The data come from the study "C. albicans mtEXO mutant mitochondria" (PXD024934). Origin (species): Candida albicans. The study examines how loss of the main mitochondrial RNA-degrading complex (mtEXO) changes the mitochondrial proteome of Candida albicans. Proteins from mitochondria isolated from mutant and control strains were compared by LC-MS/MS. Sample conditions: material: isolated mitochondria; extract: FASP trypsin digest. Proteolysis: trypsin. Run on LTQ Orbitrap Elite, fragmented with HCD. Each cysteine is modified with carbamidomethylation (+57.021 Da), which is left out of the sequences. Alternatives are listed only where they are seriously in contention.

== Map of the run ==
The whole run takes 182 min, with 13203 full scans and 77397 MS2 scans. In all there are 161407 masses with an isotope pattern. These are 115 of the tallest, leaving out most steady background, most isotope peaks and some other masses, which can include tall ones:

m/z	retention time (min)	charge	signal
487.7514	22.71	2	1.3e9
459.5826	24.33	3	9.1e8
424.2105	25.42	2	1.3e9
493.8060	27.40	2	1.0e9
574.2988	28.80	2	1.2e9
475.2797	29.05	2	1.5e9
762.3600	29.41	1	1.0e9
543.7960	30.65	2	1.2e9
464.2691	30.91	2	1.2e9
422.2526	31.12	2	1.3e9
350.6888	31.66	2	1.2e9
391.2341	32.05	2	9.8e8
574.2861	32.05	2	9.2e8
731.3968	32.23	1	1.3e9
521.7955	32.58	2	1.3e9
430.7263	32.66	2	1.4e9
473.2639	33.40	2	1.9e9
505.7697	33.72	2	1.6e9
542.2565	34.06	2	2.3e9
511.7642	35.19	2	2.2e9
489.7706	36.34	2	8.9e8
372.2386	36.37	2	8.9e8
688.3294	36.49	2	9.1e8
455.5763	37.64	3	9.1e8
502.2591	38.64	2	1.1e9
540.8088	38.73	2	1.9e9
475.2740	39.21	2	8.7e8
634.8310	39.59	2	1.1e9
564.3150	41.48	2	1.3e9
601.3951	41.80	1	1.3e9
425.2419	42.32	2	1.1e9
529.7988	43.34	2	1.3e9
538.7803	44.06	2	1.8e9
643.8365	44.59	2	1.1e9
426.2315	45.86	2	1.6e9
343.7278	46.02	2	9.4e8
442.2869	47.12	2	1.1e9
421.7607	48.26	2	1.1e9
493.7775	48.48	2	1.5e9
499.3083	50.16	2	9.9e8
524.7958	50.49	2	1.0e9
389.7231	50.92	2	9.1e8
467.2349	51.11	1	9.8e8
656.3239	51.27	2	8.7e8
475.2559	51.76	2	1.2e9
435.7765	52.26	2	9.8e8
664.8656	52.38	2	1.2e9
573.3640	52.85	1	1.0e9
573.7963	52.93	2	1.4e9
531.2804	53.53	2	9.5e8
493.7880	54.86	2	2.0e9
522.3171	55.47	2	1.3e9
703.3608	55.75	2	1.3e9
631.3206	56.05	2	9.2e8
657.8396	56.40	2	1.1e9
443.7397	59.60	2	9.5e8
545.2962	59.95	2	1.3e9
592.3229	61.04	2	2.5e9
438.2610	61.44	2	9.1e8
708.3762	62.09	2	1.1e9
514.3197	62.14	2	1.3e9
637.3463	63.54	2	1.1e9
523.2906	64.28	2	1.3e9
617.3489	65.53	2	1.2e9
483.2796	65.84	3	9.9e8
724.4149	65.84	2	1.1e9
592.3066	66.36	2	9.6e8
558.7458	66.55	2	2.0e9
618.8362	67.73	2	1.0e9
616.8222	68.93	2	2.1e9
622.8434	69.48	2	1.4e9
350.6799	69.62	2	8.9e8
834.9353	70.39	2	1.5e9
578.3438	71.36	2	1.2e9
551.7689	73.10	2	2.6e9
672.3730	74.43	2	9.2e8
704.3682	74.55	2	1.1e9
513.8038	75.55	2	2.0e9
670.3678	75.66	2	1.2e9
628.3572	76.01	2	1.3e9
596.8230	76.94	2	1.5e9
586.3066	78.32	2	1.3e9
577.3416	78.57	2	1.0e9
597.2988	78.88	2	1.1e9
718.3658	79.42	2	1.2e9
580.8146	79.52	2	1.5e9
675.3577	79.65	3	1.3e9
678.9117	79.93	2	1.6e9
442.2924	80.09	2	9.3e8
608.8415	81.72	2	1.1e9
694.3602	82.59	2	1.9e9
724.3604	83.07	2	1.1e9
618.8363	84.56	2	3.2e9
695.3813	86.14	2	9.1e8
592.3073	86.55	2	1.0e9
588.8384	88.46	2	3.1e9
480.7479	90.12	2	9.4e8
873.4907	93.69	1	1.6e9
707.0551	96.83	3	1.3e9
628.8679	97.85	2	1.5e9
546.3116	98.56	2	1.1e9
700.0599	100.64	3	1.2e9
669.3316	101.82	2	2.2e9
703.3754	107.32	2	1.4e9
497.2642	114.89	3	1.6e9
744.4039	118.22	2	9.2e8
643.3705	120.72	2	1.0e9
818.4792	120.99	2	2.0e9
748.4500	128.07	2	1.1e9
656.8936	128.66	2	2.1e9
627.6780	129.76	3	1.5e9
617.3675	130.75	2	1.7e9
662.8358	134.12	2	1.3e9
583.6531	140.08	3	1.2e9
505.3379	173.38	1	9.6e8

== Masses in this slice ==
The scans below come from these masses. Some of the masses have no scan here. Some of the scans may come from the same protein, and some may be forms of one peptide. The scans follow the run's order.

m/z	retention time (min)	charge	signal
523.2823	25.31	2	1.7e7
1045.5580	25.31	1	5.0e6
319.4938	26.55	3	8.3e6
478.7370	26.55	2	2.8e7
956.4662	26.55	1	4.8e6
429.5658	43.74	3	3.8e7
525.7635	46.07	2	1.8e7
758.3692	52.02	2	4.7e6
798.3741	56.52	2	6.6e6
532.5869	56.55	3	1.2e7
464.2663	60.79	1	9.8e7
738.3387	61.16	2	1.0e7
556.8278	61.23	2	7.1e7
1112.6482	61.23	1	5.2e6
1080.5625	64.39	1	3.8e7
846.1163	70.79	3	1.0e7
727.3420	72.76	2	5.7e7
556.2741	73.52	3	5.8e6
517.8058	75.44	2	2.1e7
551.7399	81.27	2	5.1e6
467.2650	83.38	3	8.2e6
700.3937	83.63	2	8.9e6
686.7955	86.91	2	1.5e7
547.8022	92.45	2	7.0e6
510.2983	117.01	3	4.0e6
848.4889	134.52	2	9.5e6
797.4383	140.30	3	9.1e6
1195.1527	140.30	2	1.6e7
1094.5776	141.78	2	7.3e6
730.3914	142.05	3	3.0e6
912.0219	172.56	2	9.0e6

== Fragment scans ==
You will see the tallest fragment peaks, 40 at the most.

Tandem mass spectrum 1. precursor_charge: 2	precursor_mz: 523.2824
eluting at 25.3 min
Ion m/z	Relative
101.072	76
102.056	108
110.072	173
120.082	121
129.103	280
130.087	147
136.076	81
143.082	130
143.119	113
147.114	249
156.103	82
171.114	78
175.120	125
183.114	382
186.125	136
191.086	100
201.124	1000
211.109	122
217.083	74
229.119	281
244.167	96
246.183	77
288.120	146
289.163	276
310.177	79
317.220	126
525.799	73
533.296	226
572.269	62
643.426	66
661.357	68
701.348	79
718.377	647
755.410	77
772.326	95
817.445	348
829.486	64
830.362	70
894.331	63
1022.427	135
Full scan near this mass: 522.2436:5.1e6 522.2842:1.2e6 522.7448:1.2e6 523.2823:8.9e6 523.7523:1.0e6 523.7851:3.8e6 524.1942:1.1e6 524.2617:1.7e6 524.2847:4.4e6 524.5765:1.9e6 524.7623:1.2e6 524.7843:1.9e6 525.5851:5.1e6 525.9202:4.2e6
Peaks accounted for:
- 147.114: y1
- 246.183: y2
- 317.220: y3
- 533.296: y5
- 661.357: y6
- 718.377: y7
- 817.445: y8
- 229.119: b2
- 129.103: y1-H2O
- 130.087: y1-NH3
- 701.348: y7-NH3
- 211.109: b2-H2O
- 310.177: b3-H2O
- 102.056: a1
- 201.124: a2
- 143.119: int. AV-CO
- 171.114: int. AV
- 217.083: int. SE
- 288.120: int. SEA
- 101.072: Imm-Q
Likeliest peptide: EVVGQSEAVK, probability 99%
Source protein: Chaperone ATPase (HSP104, A0A1D8PTP9)

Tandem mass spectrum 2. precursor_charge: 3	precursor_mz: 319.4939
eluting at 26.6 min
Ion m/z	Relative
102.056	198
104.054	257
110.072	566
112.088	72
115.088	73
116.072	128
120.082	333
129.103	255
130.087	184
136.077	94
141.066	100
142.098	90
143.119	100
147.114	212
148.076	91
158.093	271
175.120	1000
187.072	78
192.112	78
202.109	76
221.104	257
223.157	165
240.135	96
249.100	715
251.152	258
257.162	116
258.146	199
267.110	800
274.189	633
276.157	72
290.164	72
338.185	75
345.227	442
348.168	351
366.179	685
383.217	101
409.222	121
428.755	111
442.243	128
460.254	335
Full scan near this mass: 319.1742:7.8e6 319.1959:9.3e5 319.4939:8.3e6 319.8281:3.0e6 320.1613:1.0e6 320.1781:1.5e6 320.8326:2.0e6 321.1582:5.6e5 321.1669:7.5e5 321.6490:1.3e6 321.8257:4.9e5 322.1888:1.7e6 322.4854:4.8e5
Peaks accounted for:
- 175.120: y1
- 274.189: y2
- 345.227: y3
- 460.254: y4
- 267.110: b2
- 366.179: b3
- 158.093: y1-NH3
- 257.162: y2-NH3
- 442.243: y4-H2O
- 249.100: b2-H2O
- 348.168: b3-H2O
- 102.056: a1
- 338.185: a3
- 187.072: int. DA
- 104.054: Imm-M
- 110.072: Imm-H
- 112.088: Imm-R-NH3
Likeliest peptide: EHVMDAVR, probability 99%
Source protein: Chaperone ATPase (HSP104, A0A1D8PTP9)

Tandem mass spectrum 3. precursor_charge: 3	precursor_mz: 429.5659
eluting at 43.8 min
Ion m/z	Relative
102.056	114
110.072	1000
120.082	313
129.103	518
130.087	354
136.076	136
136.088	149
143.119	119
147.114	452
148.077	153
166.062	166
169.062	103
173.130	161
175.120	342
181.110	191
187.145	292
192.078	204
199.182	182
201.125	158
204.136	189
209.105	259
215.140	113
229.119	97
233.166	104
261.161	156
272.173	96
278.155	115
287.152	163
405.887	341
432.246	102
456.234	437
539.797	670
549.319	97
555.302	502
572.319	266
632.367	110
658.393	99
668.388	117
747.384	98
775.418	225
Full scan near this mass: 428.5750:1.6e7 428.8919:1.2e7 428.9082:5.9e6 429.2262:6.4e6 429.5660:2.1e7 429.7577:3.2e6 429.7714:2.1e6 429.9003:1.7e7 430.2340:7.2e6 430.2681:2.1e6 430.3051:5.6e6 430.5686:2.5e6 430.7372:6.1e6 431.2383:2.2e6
Peaks accounted for:
- 175.120: y1
- 549.319: y4
- 775.418: y6
- 539.797: y8^2+
- 405.887: y9^3+
- 209.105: b2
- 181.110: a2
- 102.056: Imm-E
- 110.072: Imm-H
- 120.082: Imm-F
Likeliest peptide: AHFRPEFINR, probability 90%
Source protein: Chaperone ATPase (HSP104, A0A1D8PTP9)

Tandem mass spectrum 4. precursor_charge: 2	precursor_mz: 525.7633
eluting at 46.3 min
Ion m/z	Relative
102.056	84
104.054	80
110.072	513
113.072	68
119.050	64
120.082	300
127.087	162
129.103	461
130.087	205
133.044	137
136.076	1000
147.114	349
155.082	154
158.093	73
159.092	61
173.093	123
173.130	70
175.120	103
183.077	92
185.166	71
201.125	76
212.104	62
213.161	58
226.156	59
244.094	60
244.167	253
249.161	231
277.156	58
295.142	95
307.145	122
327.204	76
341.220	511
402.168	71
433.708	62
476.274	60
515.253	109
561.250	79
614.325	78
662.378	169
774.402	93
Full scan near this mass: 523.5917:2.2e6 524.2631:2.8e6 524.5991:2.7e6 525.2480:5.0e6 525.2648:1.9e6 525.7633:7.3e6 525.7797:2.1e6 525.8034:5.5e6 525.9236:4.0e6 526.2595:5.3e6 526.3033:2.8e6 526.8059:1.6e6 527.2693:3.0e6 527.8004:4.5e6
Peaks accounted for:
- 147.114: y1
- 476.274: y4
- 662.378: y6
- 129.103: y1-H2O
- 130.087: y1-NH3
- 183.077: b2-H2O
- 102.056: a1
- 173.093: a2
- 104.054: Imm-M
Likeliest peptide: EAGMSVDTIK, probability 90%
Source protein: Chaperone ATPase (HSP104, A0A1D8PTP9)

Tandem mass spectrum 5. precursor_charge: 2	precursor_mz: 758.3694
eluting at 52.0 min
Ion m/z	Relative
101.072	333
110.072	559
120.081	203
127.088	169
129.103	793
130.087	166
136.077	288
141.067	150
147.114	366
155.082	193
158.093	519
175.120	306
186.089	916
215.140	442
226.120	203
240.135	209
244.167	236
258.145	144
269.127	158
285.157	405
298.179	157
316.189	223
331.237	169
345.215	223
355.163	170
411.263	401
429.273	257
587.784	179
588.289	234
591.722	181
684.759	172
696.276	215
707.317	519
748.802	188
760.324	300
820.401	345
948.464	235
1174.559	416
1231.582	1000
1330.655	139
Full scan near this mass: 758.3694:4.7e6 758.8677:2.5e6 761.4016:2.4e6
Peaks accounted for:
- 175.120: y1
- 707.317: y6
- 820.401: y7
- 948.464: y8
- 1174.559: y10
- 587.784: y10^2+
- 1231.582: y11
- 1330.655: y12
- 186.089: b2
- 285.157: b3
- 158.093: a2
- 355.163: int. PEQ
- 101.072: Imm-Q
- 588.289: y10^2+ 13C
Likeliest peptide: NAVGPEQICETAAR, probability 99%
Source protein: Chaperone ATPase (HSP104, A0A1D8PTP9)

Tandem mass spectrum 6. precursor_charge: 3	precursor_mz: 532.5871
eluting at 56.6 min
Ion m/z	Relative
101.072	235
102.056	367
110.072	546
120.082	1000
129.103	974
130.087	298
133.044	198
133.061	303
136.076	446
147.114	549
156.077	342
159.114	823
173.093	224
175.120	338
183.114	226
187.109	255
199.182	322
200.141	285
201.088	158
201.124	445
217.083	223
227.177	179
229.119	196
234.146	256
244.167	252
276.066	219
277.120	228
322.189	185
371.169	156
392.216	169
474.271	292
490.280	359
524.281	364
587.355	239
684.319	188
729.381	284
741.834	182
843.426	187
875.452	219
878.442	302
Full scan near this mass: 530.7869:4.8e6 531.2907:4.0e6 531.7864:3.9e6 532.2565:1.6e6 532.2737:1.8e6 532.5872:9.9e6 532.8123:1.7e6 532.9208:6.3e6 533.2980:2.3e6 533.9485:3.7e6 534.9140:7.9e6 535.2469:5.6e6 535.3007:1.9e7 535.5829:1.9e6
Peaks accounted for:
- 147.114: y1
- 234.146: y2
- 392.216: y4
- 878.442: y8
- 684.319: y12^2+
- 741.834: y13^2+
- 229.119: b2
- 129.103: y1-H2O
- 130.087: y1-NH3
- 201.124: a2
- 102.056: Imm-E
- 133.044: Imm-C(cam)
Likeliest peptide: IDCSELGDKWSASK, probability 90%
Source protein: Chaperone ATPase (HSP104, A0A1D8PTP9)

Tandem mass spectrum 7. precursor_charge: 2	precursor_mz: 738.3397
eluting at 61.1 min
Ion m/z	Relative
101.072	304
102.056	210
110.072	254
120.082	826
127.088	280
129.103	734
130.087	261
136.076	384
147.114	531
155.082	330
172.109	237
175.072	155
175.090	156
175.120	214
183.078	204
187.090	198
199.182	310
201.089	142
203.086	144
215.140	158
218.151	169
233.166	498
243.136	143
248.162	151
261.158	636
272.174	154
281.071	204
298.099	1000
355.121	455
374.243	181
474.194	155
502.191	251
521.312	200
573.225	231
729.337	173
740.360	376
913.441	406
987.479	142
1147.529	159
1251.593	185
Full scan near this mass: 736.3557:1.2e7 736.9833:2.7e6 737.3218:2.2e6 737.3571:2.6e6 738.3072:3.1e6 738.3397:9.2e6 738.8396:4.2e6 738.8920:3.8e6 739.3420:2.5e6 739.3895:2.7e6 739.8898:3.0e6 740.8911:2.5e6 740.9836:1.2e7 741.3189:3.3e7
Peaks accounted for:
- 147.114: y1
- 261.158: y2
- 374.243: y3
- 521.312: y4
- 987.479: y8
- 129.103: y1-H2O
- 130.087: y1-NH3
- 183.078: b2-NH3
- 101.072: a1
- 172.109: a2
- 729.337: p-H2O^2+
- 175.072: int. SS
- 102.056: Imm-E
- 120.082: Imm-F
- 136.076: Imm-Y
Likeliest peptide: QADSSSSYEFLNK, probability 90%
Source protein: Chaperone ATPase (HSP104, A0A1D8PTP9)

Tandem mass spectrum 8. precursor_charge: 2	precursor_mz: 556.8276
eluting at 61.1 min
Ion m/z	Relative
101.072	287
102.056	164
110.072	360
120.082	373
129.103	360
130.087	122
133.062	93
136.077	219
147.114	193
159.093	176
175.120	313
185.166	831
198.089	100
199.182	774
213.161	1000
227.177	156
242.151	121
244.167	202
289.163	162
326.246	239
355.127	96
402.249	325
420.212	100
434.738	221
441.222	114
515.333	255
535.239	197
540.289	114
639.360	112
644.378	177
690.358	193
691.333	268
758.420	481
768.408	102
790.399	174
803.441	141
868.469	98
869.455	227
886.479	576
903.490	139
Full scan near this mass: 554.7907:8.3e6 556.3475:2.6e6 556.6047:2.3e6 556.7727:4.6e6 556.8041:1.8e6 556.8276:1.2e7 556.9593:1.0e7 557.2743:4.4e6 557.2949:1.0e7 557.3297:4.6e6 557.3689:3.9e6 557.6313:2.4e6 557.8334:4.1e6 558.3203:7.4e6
Peaks accounted for:
- 175.120: y1
- 289.163: y2
- 402.249: y3
- 515.333: y4
- 644.378: y5
- 758.420: y6
- 886.479: y7
- 227.177: b2
- 868.469: y7-H2O
- 869.455: y7-NH3
- 434.738: y7-H2O^2+
- 199.182: a2
- 101.072: Imm-Q
- 102.056: Imm-E
Likeliest peptide: LIQNEILNR, probability 99%
Source protein: Chaperone ATPase (HSP104, A0A1D8PTP9)

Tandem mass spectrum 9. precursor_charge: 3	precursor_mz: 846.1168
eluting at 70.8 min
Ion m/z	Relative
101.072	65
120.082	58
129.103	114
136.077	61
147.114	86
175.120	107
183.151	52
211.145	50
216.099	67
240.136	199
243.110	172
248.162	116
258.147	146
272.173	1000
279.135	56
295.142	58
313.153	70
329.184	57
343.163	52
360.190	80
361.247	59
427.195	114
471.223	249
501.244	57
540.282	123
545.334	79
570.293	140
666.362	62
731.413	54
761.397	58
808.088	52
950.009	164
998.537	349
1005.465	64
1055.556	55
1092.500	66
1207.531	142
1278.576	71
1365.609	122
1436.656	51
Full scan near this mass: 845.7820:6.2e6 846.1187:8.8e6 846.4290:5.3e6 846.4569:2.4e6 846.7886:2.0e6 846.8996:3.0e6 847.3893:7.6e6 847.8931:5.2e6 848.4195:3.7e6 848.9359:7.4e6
Peaks accounted for:
- 147.114: y1
- 248.162: y2
- 361.247: y3
- 950.009: y17^2+
- 998.537: y18^2+
- 1055.556: y19^2+
- 808.088: y22^3+
- 211.145: b2
- 540.282: b5
- 129.103: y1-H2O
- 183.151: a2
- 295.142: int. PSQ-H2O
- 313.153: int. PSQ
- 427.195: int. PSQN
- 101.072: Imm-Q
- 136.077: Imm-Y
Likeliest peptide: IPSQNPPPDEIRPSYQAGQVLTK picked at isotope +1, probability 90%
Source protein: Chaperone ATPase (HSP104, A0A1D8PTP9)

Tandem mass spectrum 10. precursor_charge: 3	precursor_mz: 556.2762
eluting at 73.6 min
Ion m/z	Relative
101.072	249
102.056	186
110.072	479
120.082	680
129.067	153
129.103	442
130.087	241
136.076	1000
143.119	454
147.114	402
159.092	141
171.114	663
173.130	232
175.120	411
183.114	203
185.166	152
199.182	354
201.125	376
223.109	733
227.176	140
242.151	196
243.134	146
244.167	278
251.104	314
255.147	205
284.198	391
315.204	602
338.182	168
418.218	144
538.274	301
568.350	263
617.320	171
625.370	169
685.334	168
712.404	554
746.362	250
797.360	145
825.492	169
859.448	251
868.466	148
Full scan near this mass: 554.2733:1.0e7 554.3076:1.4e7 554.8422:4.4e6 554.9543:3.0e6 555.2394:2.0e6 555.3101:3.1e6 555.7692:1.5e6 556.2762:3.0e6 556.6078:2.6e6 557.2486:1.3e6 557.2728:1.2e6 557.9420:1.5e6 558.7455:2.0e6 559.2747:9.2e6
Peaks accounted for:
- 175.120: y1
- 338.182: y2
- 685.334: y5
- 129.067: b2
- 242.151: b3
- 101.072: a2
- 102.056: Imm-E
- 110.072: Imm-H
- 120.082: Imm-F
- 136.076: Imm-Y
Likeliest peptide: GALHCIGATTFAEYR, probability 60%
Source protein: Chaperone ATPase (HSP104, A0A1D8PTP9), if the peptide is right

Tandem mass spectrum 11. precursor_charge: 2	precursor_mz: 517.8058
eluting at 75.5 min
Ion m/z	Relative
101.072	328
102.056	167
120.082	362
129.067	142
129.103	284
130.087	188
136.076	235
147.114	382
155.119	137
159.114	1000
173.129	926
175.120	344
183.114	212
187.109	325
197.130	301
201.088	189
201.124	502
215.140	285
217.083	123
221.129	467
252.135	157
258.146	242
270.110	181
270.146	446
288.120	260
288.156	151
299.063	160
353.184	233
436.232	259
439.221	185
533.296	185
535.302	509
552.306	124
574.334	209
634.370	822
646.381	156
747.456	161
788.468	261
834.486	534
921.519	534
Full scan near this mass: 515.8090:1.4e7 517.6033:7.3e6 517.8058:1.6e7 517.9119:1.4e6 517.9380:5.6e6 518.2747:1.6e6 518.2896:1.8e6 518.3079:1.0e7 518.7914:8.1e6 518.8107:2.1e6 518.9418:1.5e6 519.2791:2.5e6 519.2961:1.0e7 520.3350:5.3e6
Peaks accounted for:
- 175.120: y1
- 436.232: y3
- 535.302: y4
- 634.370: y5
- 747.456: y6
- 834.486: y7
- 921.519: y8
- 201.124: b2
- 288.156: b3
- 183.114: b2-H2O
- 270.146: b3-H2O
- 173.129: a2
- 120.082: Imm-F
Likeliest peptide: ISSIVVFNR, probability 99%
Source protein: Chaperone ATPase (HSP104, A0A1D8PTP9)

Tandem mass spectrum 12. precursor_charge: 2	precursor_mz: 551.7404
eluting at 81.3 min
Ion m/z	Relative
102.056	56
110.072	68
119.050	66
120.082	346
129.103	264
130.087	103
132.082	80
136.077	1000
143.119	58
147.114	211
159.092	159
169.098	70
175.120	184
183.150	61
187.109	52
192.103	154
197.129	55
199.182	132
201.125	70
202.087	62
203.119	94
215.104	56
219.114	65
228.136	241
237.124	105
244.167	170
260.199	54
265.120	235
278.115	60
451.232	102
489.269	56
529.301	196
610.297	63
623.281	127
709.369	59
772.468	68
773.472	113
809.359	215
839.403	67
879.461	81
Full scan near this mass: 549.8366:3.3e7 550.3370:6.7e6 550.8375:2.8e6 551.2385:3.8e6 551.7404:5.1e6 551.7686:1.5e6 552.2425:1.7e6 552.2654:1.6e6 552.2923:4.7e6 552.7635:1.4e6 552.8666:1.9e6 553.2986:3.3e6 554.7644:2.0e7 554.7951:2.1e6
Peaks accounted for:
- 175.120: y1
- 451.232: y3
- 623.281: y5
- 809.359: y6
- 265.120: a2
- 102.056: Imm-E
- 120.082: Imm-F
- 136.077: Imm-Y
- 159.092: Imm-W
Likeliest peptide: YEWGDFER picked at isotope +1, probability 70%
Source protein: Chaperone ATPase (HSP104, A0A1D8PTP9), if the peptide is right

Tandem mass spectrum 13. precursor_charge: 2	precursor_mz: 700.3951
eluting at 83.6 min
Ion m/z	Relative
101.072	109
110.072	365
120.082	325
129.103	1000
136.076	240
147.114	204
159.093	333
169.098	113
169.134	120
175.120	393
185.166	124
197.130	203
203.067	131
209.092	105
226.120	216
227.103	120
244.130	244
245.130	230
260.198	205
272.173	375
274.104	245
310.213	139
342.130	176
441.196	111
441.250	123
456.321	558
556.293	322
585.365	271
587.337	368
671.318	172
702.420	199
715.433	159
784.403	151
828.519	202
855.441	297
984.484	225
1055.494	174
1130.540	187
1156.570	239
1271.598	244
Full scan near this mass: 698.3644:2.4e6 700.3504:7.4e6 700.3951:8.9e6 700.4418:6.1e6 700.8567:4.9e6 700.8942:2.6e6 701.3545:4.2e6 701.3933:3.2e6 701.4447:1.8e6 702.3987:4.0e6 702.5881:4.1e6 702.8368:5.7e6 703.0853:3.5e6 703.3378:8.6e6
Peaks accounted for:
- 175.120: y1
- 587.337: y5
- 715.433: y6
- 828.519: y7
- 203.067: b2
- 274.104: b3
Likeliest peptide: SDAANLLKPMLAR, probability 99%
Source protein: Chaperone ATPase (HSP104, A0A1D8PTP9)
Probable second peptide in the scan: KDTAEAIDFFSR (2+), giving b2 244.130, y4 556.293, y5 671.318, y6 784.403, y7 855.441, y8 984.484, y10 1156.570, y11 1271.598

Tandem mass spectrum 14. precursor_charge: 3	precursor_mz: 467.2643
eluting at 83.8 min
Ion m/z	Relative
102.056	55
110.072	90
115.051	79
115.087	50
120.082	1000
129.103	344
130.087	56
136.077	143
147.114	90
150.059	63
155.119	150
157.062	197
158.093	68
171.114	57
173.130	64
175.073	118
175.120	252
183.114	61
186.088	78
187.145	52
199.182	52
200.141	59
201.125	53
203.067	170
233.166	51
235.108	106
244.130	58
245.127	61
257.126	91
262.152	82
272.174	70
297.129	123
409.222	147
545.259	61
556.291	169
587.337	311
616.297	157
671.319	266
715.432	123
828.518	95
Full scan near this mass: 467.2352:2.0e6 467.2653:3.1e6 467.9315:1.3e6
Same neutral mass as scan 13, at another charge and at about the same time. The peaks in common include scan 13's b2, y1, y5, y6 and y7.
Peaks accounted for:
- 175.120: y1
- 587.337: y5
- 715.432: y6
- 828.518: y7
- 203.067: b2
- 158.093: y1-NH3
- 175.073: a2
- 257.126: int. AAN
Likeliest peptide: SDAANLLKPMLAR, probability 90%
Source protein: Chaperone ATPase (HSP104, A0A1D8PTP9)
Probable second peptide in the scan: KDTAEAIDFFSR (3+), giving b2 244.130, y2 262.152, y3 409.222, b5 545.259, y4 556.291, b6 616.297, y5 671.319

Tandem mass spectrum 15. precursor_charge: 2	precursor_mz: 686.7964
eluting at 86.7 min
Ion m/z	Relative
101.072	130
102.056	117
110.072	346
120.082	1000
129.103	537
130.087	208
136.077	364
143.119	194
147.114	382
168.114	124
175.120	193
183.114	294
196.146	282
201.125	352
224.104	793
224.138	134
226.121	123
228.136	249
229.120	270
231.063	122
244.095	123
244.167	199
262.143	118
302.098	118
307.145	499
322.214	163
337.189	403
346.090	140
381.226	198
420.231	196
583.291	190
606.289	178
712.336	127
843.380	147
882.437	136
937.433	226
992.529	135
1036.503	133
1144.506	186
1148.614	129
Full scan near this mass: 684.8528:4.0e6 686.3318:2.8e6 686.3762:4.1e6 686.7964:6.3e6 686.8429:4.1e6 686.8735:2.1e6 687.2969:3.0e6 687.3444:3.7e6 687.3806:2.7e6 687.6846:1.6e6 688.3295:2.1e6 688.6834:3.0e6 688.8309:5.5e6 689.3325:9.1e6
Peaks accounted for:
- 147.114: y1
- 307.145: y2
- 420.231: y3
- 583.291: y4
- 712.336: y5
- 843.380: y6
- 229.120: b2
- 129.103: y1-H2O
- 130.087: y1-NH3
- 201.125: a2
- 302.098: int. DDA
- 346.090: int. DDD
- 102.056: Imm-E
- 136.077: Imm-Y
Likeliest peptide: LDDDAMEYLCK, probability 99%
Source protein: Chaperone ATPase (HSP104, A0A1D8PTP9)

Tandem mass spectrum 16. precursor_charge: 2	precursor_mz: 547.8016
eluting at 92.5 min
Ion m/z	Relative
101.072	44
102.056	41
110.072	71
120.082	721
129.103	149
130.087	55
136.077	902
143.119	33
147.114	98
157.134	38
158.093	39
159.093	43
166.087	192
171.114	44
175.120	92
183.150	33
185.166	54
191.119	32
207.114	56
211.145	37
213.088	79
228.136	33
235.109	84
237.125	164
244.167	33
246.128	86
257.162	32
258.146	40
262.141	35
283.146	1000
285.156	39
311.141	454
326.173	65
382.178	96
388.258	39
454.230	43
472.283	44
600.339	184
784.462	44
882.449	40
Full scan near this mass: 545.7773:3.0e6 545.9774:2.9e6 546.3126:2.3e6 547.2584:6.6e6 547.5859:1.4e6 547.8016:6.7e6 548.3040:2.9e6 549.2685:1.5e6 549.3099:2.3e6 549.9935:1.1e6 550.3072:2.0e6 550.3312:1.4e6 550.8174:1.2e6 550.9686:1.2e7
Peaks accounted for:
- 147.114: y1
- 388.258: y3
- 600.339: y5
- 784.462: y7
- 311.141: b2
- 382.178: b3
- 129.103: y1-H2O
- 130.087: y1-NH3
- 257.162: y2-H2O
- 258.146: y2-NH3
- 283.146: a2
- 183.150: int. IP-CO
- 211.145: int. IP
- 213.088: int. PD
- 326.173: int. IPD
- 454.230: int. PDIQ
- 101.072: Imm-Q
- 120.082: Imm-F
- 136.077: Imm-Y
Likeliest peptide: YFAIPDIQK, probability 99%
Source protein: Chaperone ATPase (HSP104, A0A1D8PTP9)

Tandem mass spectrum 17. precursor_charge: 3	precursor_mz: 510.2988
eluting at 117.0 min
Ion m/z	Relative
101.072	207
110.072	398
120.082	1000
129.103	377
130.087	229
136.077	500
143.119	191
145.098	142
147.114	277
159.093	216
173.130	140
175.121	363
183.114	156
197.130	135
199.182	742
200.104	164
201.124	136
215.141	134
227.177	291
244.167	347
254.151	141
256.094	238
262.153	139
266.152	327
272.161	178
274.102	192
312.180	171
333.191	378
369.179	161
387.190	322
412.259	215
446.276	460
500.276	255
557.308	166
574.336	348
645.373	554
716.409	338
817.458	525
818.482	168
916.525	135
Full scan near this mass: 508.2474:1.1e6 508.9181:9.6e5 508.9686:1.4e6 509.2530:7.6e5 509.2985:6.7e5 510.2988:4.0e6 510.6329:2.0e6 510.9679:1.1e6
Peaks accounted for:
- 175.121: y1
- 262.153: y2
- 333.191: y3
- 446.276: y4
- 574.336: y5
- 645.373: y6
- 716.409: y7
- 817.458: y8
- 916.525: y9
- 227.177: b2
- 500.276: b5
- 557.308: y5-NH3
- 199.182: a2
- 173.130: int. VT-CO
- 183.114: int. VT-H2O
- 200.104: int. AQ
- 201.124: int. VT
- 254.151: int. SAL-H2O
- 272.161: int. SAL
- 387.190: int. LDSA
- 101.072: Imm-Q
Likeliest peptide: ILDSALVTAAQLASR, probability 99%
Source protein: Chaperone ATPase (HSP104, A0A1D8PTP9)

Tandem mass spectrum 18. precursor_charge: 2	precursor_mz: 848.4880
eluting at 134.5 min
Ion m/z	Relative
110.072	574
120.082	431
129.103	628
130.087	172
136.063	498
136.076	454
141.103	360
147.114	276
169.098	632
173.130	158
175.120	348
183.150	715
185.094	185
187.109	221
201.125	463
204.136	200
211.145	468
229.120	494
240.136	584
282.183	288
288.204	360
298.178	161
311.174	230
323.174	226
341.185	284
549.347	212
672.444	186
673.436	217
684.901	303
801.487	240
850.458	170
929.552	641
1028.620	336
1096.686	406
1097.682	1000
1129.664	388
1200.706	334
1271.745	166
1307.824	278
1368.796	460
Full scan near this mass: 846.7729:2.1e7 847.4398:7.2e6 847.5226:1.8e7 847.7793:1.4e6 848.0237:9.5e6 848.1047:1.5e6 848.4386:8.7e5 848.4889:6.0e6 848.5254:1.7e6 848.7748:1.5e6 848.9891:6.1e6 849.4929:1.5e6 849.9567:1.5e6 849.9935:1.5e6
Peaks accounted for:
- 175.120: y1
- 288.204: y2
- 672.444: y6
- 801.487: y7
- 929.552: y8
- 1028.620: y9
- 1129.664: y10
- 1200.706: y11
- 1271.745: y12
- 1368.796: y13
- 684.901: y13^2+
- 229.120: b2
- 201.125: a2
- 240.136: int. PAA
- 341.185: int. PAAT
Likeliest peptide: IDVPAATVQETVAILR, probability 99%
Source protein: Chaperone ATPase (HSP104, A0A1D8PTP9)

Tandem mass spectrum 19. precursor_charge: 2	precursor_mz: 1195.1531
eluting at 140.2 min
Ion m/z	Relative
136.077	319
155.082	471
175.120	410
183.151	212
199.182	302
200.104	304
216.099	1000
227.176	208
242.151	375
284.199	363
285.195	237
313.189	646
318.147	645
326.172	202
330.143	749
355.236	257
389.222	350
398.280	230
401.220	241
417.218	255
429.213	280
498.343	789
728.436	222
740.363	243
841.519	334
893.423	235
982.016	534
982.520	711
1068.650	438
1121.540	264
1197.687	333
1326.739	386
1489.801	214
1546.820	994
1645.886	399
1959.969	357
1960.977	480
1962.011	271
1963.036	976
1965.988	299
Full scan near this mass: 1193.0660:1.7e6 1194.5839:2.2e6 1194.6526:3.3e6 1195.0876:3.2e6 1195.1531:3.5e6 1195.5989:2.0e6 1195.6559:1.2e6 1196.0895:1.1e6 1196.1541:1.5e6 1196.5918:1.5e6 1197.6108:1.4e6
Peaks accounted for:
- 175.120: y1
- 498.343: y4
- 728.436: y6
- 841.519: y7
- 1068.650: y10
- 1197.687: y11
- 1326.739: y12
- 1489.801: y13
- 1546.820: y14
- 1645.886: y15
- 1963.036: y18
- 982.016: y18^2+
- 227.176: b2
- 284.199: b3
- 355.236: b4
- 199.182: a2
- 155.082: int. PG
- 200.104: int. GAA
- 242.151: int. LGA
- 313.189: int. LGAA
- 318.147: int. PGY
- 417.218: int. PGYV
- 136.077: Imm-Y
- 982.520: y18^2+ 13C
Likeliest peptide: LLGAAPGYVGYEEGGILTEPLIR picked at isotope +1, probability 99%
Source protein: Chaperone ATPase (HSP104, A0A1D8PTP9)

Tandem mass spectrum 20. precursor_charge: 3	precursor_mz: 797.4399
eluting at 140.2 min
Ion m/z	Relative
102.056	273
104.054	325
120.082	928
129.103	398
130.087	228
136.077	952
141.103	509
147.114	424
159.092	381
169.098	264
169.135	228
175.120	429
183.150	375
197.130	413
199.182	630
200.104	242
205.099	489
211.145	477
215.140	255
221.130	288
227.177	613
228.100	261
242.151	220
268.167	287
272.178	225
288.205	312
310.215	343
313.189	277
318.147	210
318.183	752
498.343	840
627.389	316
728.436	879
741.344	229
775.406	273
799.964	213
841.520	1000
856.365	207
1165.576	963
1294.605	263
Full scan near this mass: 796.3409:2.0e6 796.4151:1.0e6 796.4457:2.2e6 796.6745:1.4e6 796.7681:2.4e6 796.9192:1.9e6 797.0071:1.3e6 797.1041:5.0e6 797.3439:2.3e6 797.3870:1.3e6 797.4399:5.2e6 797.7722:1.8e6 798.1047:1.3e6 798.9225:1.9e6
Peaks accounted for:
- 175.120: y1
- 288.205: y2
- 498.343: y4
- 627.389: y5
- 728.436: y6
- 841.520: y7
- 227.177: b2
- 199.182: a2
- 200.104: int. GAA
- 242.151: int. LGA
- 313.189: int. LGAA
- 318.147: int. PGY
- 102.056: Imm-E
- 136.077: Imm-Y
Likeliest peptide: LLGAAPGYVGYEEGGILTEPLIR picked at isotope +2, probability 90%
Source protein: Chaperone ATPase (HSP104, A0A1D8PTP9)

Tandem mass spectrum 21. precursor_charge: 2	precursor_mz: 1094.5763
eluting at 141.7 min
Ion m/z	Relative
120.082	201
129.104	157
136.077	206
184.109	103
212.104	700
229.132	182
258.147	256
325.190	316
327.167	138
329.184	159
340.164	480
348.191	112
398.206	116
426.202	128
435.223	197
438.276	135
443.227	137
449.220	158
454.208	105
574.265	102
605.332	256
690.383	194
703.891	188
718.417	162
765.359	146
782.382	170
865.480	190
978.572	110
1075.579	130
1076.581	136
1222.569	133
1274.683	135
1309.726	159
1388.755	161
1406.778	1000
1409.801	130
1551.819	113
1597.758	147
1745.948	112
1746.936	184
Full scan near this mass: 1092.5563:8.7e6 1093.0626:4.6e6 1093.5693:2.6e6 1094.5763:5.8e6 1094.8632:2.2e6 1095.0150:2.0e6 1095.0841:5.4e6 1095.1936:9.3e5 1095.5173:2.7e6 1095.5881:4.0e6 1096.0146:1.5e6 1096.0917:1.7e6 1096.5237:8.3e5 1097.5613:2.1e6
Peaks accounted for:
- 348.191: y4
- 435.223: y5
- 605.332: y7
- 718.417: y8
- 865.480: y9
- 978.572: y10
- 1309.726: y13
- 1406.778: y14
- 703.891: y14^2+
- 1745.948: y17
- 258.147: b3
- 329.184: b4
- 443.227: b5
- 782.382: b8
- 129.104: y1-H2O
- 1388.755: y14-H2O
- 426.202: b5-NH3
- 765.359: b8-NH3
- 184.109: int. NP-CO
- 212.104: int. NP
- 340.164: int. PNQ
- 454.208: int. NPNQ
- 120.082: Imm-F
Likeliest peptide: SGLANPNQPPSFLFLGLSGSGK, probability 99%
Source protein: Chaperone ATPase (HSP104, A0A1D8PTP9)

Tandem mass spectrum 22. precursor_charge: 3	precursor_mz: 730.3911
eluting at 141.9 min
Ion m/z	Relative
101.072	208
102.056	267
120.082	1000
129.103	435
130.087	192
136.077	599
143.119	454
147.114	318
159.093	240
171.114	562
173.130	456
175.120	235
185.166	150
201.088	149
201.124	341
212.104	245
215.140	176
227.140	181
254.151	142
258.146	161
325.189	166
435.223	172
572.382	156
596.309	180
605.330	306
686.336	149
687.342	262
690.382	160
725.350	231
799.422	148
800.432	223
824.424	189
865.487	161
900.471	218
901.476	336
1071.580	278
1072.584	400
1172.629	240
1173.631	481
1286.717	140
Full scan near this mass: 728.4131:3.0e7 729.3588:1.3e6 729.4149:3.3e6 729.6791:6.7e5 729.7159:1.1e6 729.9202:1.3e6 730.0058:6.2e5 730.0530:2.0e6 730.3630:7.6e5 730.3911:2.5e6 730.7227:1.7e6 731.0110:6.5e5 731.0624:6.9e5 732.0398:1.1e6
Peaks accounted for:
- 147.114: y1
- 435.223: y5
- 605.330: y7
- 865.487: y9
- 258.146: b3
- 129.103: y1-H2O
- 130.087: y1-NH3
- 101.072: Imm-Q
- 120.082: Imm-F
Likeliest peptide: SGLANPNQPPSFLFLGLSGSGK picked at isotope +1, probability 60%
Source protein: Chaperone ATPase (HSP104, A0A1D8PTP9), if the peptide is right

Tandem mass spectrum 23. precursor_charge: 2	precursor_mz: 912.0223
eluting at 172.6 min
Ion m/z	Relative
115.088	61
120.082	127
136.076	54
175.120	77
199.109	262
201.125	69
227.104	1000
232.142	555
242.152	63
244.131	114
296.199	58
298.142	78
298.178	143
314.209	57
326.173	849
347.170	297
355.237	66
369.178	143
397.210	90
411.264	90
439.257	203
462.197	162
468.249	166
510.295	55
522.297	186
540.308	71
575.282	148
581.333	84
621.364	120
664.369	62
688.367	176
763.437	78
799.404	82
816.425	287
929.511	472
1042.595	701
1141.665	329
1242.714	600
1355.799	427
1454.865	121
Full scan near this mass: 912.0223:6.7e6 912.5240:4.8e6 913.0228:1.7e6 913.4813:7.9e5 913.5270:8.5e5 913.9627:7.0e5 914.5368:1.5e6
Peaks accounted for:
- 175.120: y1
- 232.142: y2
- 347.170: y3
- 462.197: y4
- 575.282: y5
- 688.367: y6
- 816.425: y7
- 929.511: y8
- 1042.595: y9
- 1141.665: y10
- 1242.714: y11
- 1355.799: y12
- 1454.865: y13
- 369.178: b4
- 468.249: b5
- 581.333: b6
- 799.404: y7-NH3
- 664.369: b7-H2O
- 763.437: b8-H2O
- 115.088: a2
- 199.109: int. PE-CO
- 201.125: int. TV
- 227.104: int. PE
- 242.152: int. LQ
- 296.199: int. VLT-H2O
- 298.142: int. APE
- 314.209: int. VLT
- 326.173: int. PEV
- 355.237: int. LLQ
- 397.210: int. APEV
- 439.257: int. PEVL
- 540.308: int. PEVLT
Likeliest peptide: AAPEVLTVLLQILDDGR, probability 99%
Source protein: Chaperone ATPase (HSP104, A0A1D8PTP9)

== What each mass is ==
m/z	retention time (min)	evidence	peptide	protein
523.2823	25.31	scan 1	EVVGQSEAVK	HSP104
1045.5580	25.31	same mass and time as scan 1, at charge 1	EVVGQSEAVK	HSP104
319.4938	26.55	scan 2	EHVMDAVR	HSP104
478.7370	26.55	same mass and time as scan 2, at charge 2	EHVMDAVR	HSP104
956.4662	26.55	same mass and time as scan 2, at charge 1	EHVMDAVR	HSP104
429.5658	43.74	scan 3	AHFRPEFINR	HSP104
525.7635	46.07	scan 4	EAGMSVDTIK	HSP104
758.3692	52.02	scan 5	NAVGPEQICETAAR	HSP104
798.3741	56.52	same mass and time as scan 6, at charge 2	IDCSELGDKWSASK	HSP104
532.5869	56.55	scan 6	IDCSELGDKWSASK	HSP104
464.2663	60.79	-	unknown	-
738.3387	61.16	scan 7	QADSSSSYEFLNK	HSP104
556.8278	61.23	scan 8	LIQNEILNR	HSP104
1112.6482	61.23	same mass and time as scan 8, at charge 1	LIQNEILNR	HSP104
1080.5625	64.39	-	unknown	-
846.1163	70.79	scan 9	IPSQNPPPDEIRPSYQAGQVLTK picked at isotope +1	HSP104
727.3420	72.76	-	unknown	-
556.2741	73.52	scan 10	GALHCIGATTFAEYR (uncertain)	HSP104, if the peptide is right
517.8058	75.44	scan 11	ISSIVVFNR	HSP104
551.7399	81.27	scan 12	YEWGDFER picked at isotope +1 (uncertain)	HSP104, if the peptide is right
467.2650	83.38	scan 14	SDAANLLKPMLAR	HSP104
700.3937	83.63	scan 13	SDAANLLKPMLAR	HSP104
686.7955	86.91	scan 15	LDDDAMEYLCK	HSP104
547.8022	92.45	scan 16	YFAIPDIQK	HSP104
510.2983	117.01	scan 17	ILDSALVTAAQLASR	HSP104
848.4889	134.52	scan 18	IDVPAATVQETVAILR	HSP104
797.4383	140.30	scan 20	LLGAAPGYVGYEEGGILTEPLIR picked at isotope +2	HSP104
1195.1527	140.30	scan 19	LLGAAPGYVGYEEGGILTEPLIR picked at isotope +1	HSP104
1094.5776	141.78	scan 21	SGLANPNQPPSFLFLGLSGSGK	HSP104
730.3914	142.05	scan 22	SGLANPNQPPSFLFLGLSGSGK picked at isotope +1 (uncertain)	HSP104, if the peptide is right
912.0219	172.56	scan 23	AAPEVLTVLLQILDDGR	HSP104

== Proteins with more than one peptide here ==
- Scans 1, 2, 3, 4, 5, 6, 7, 8, 9, 11, 13, 14, 15, 16, 17, 18, 19, 20, 21 and 23: 18 peptides of Chaperone ATPase (HSP104, A0A1D8PTP9). These scans cover residues 74-96, 130-139, 155-167, 293-305, 336-351, 365-379, 505-513, 536-549, 576-585, 596-617, 638-674, 688-704, 745-771, 803-813 and 828-836 of its 899 residues. Scans 10, 12 and 22 may belong here too.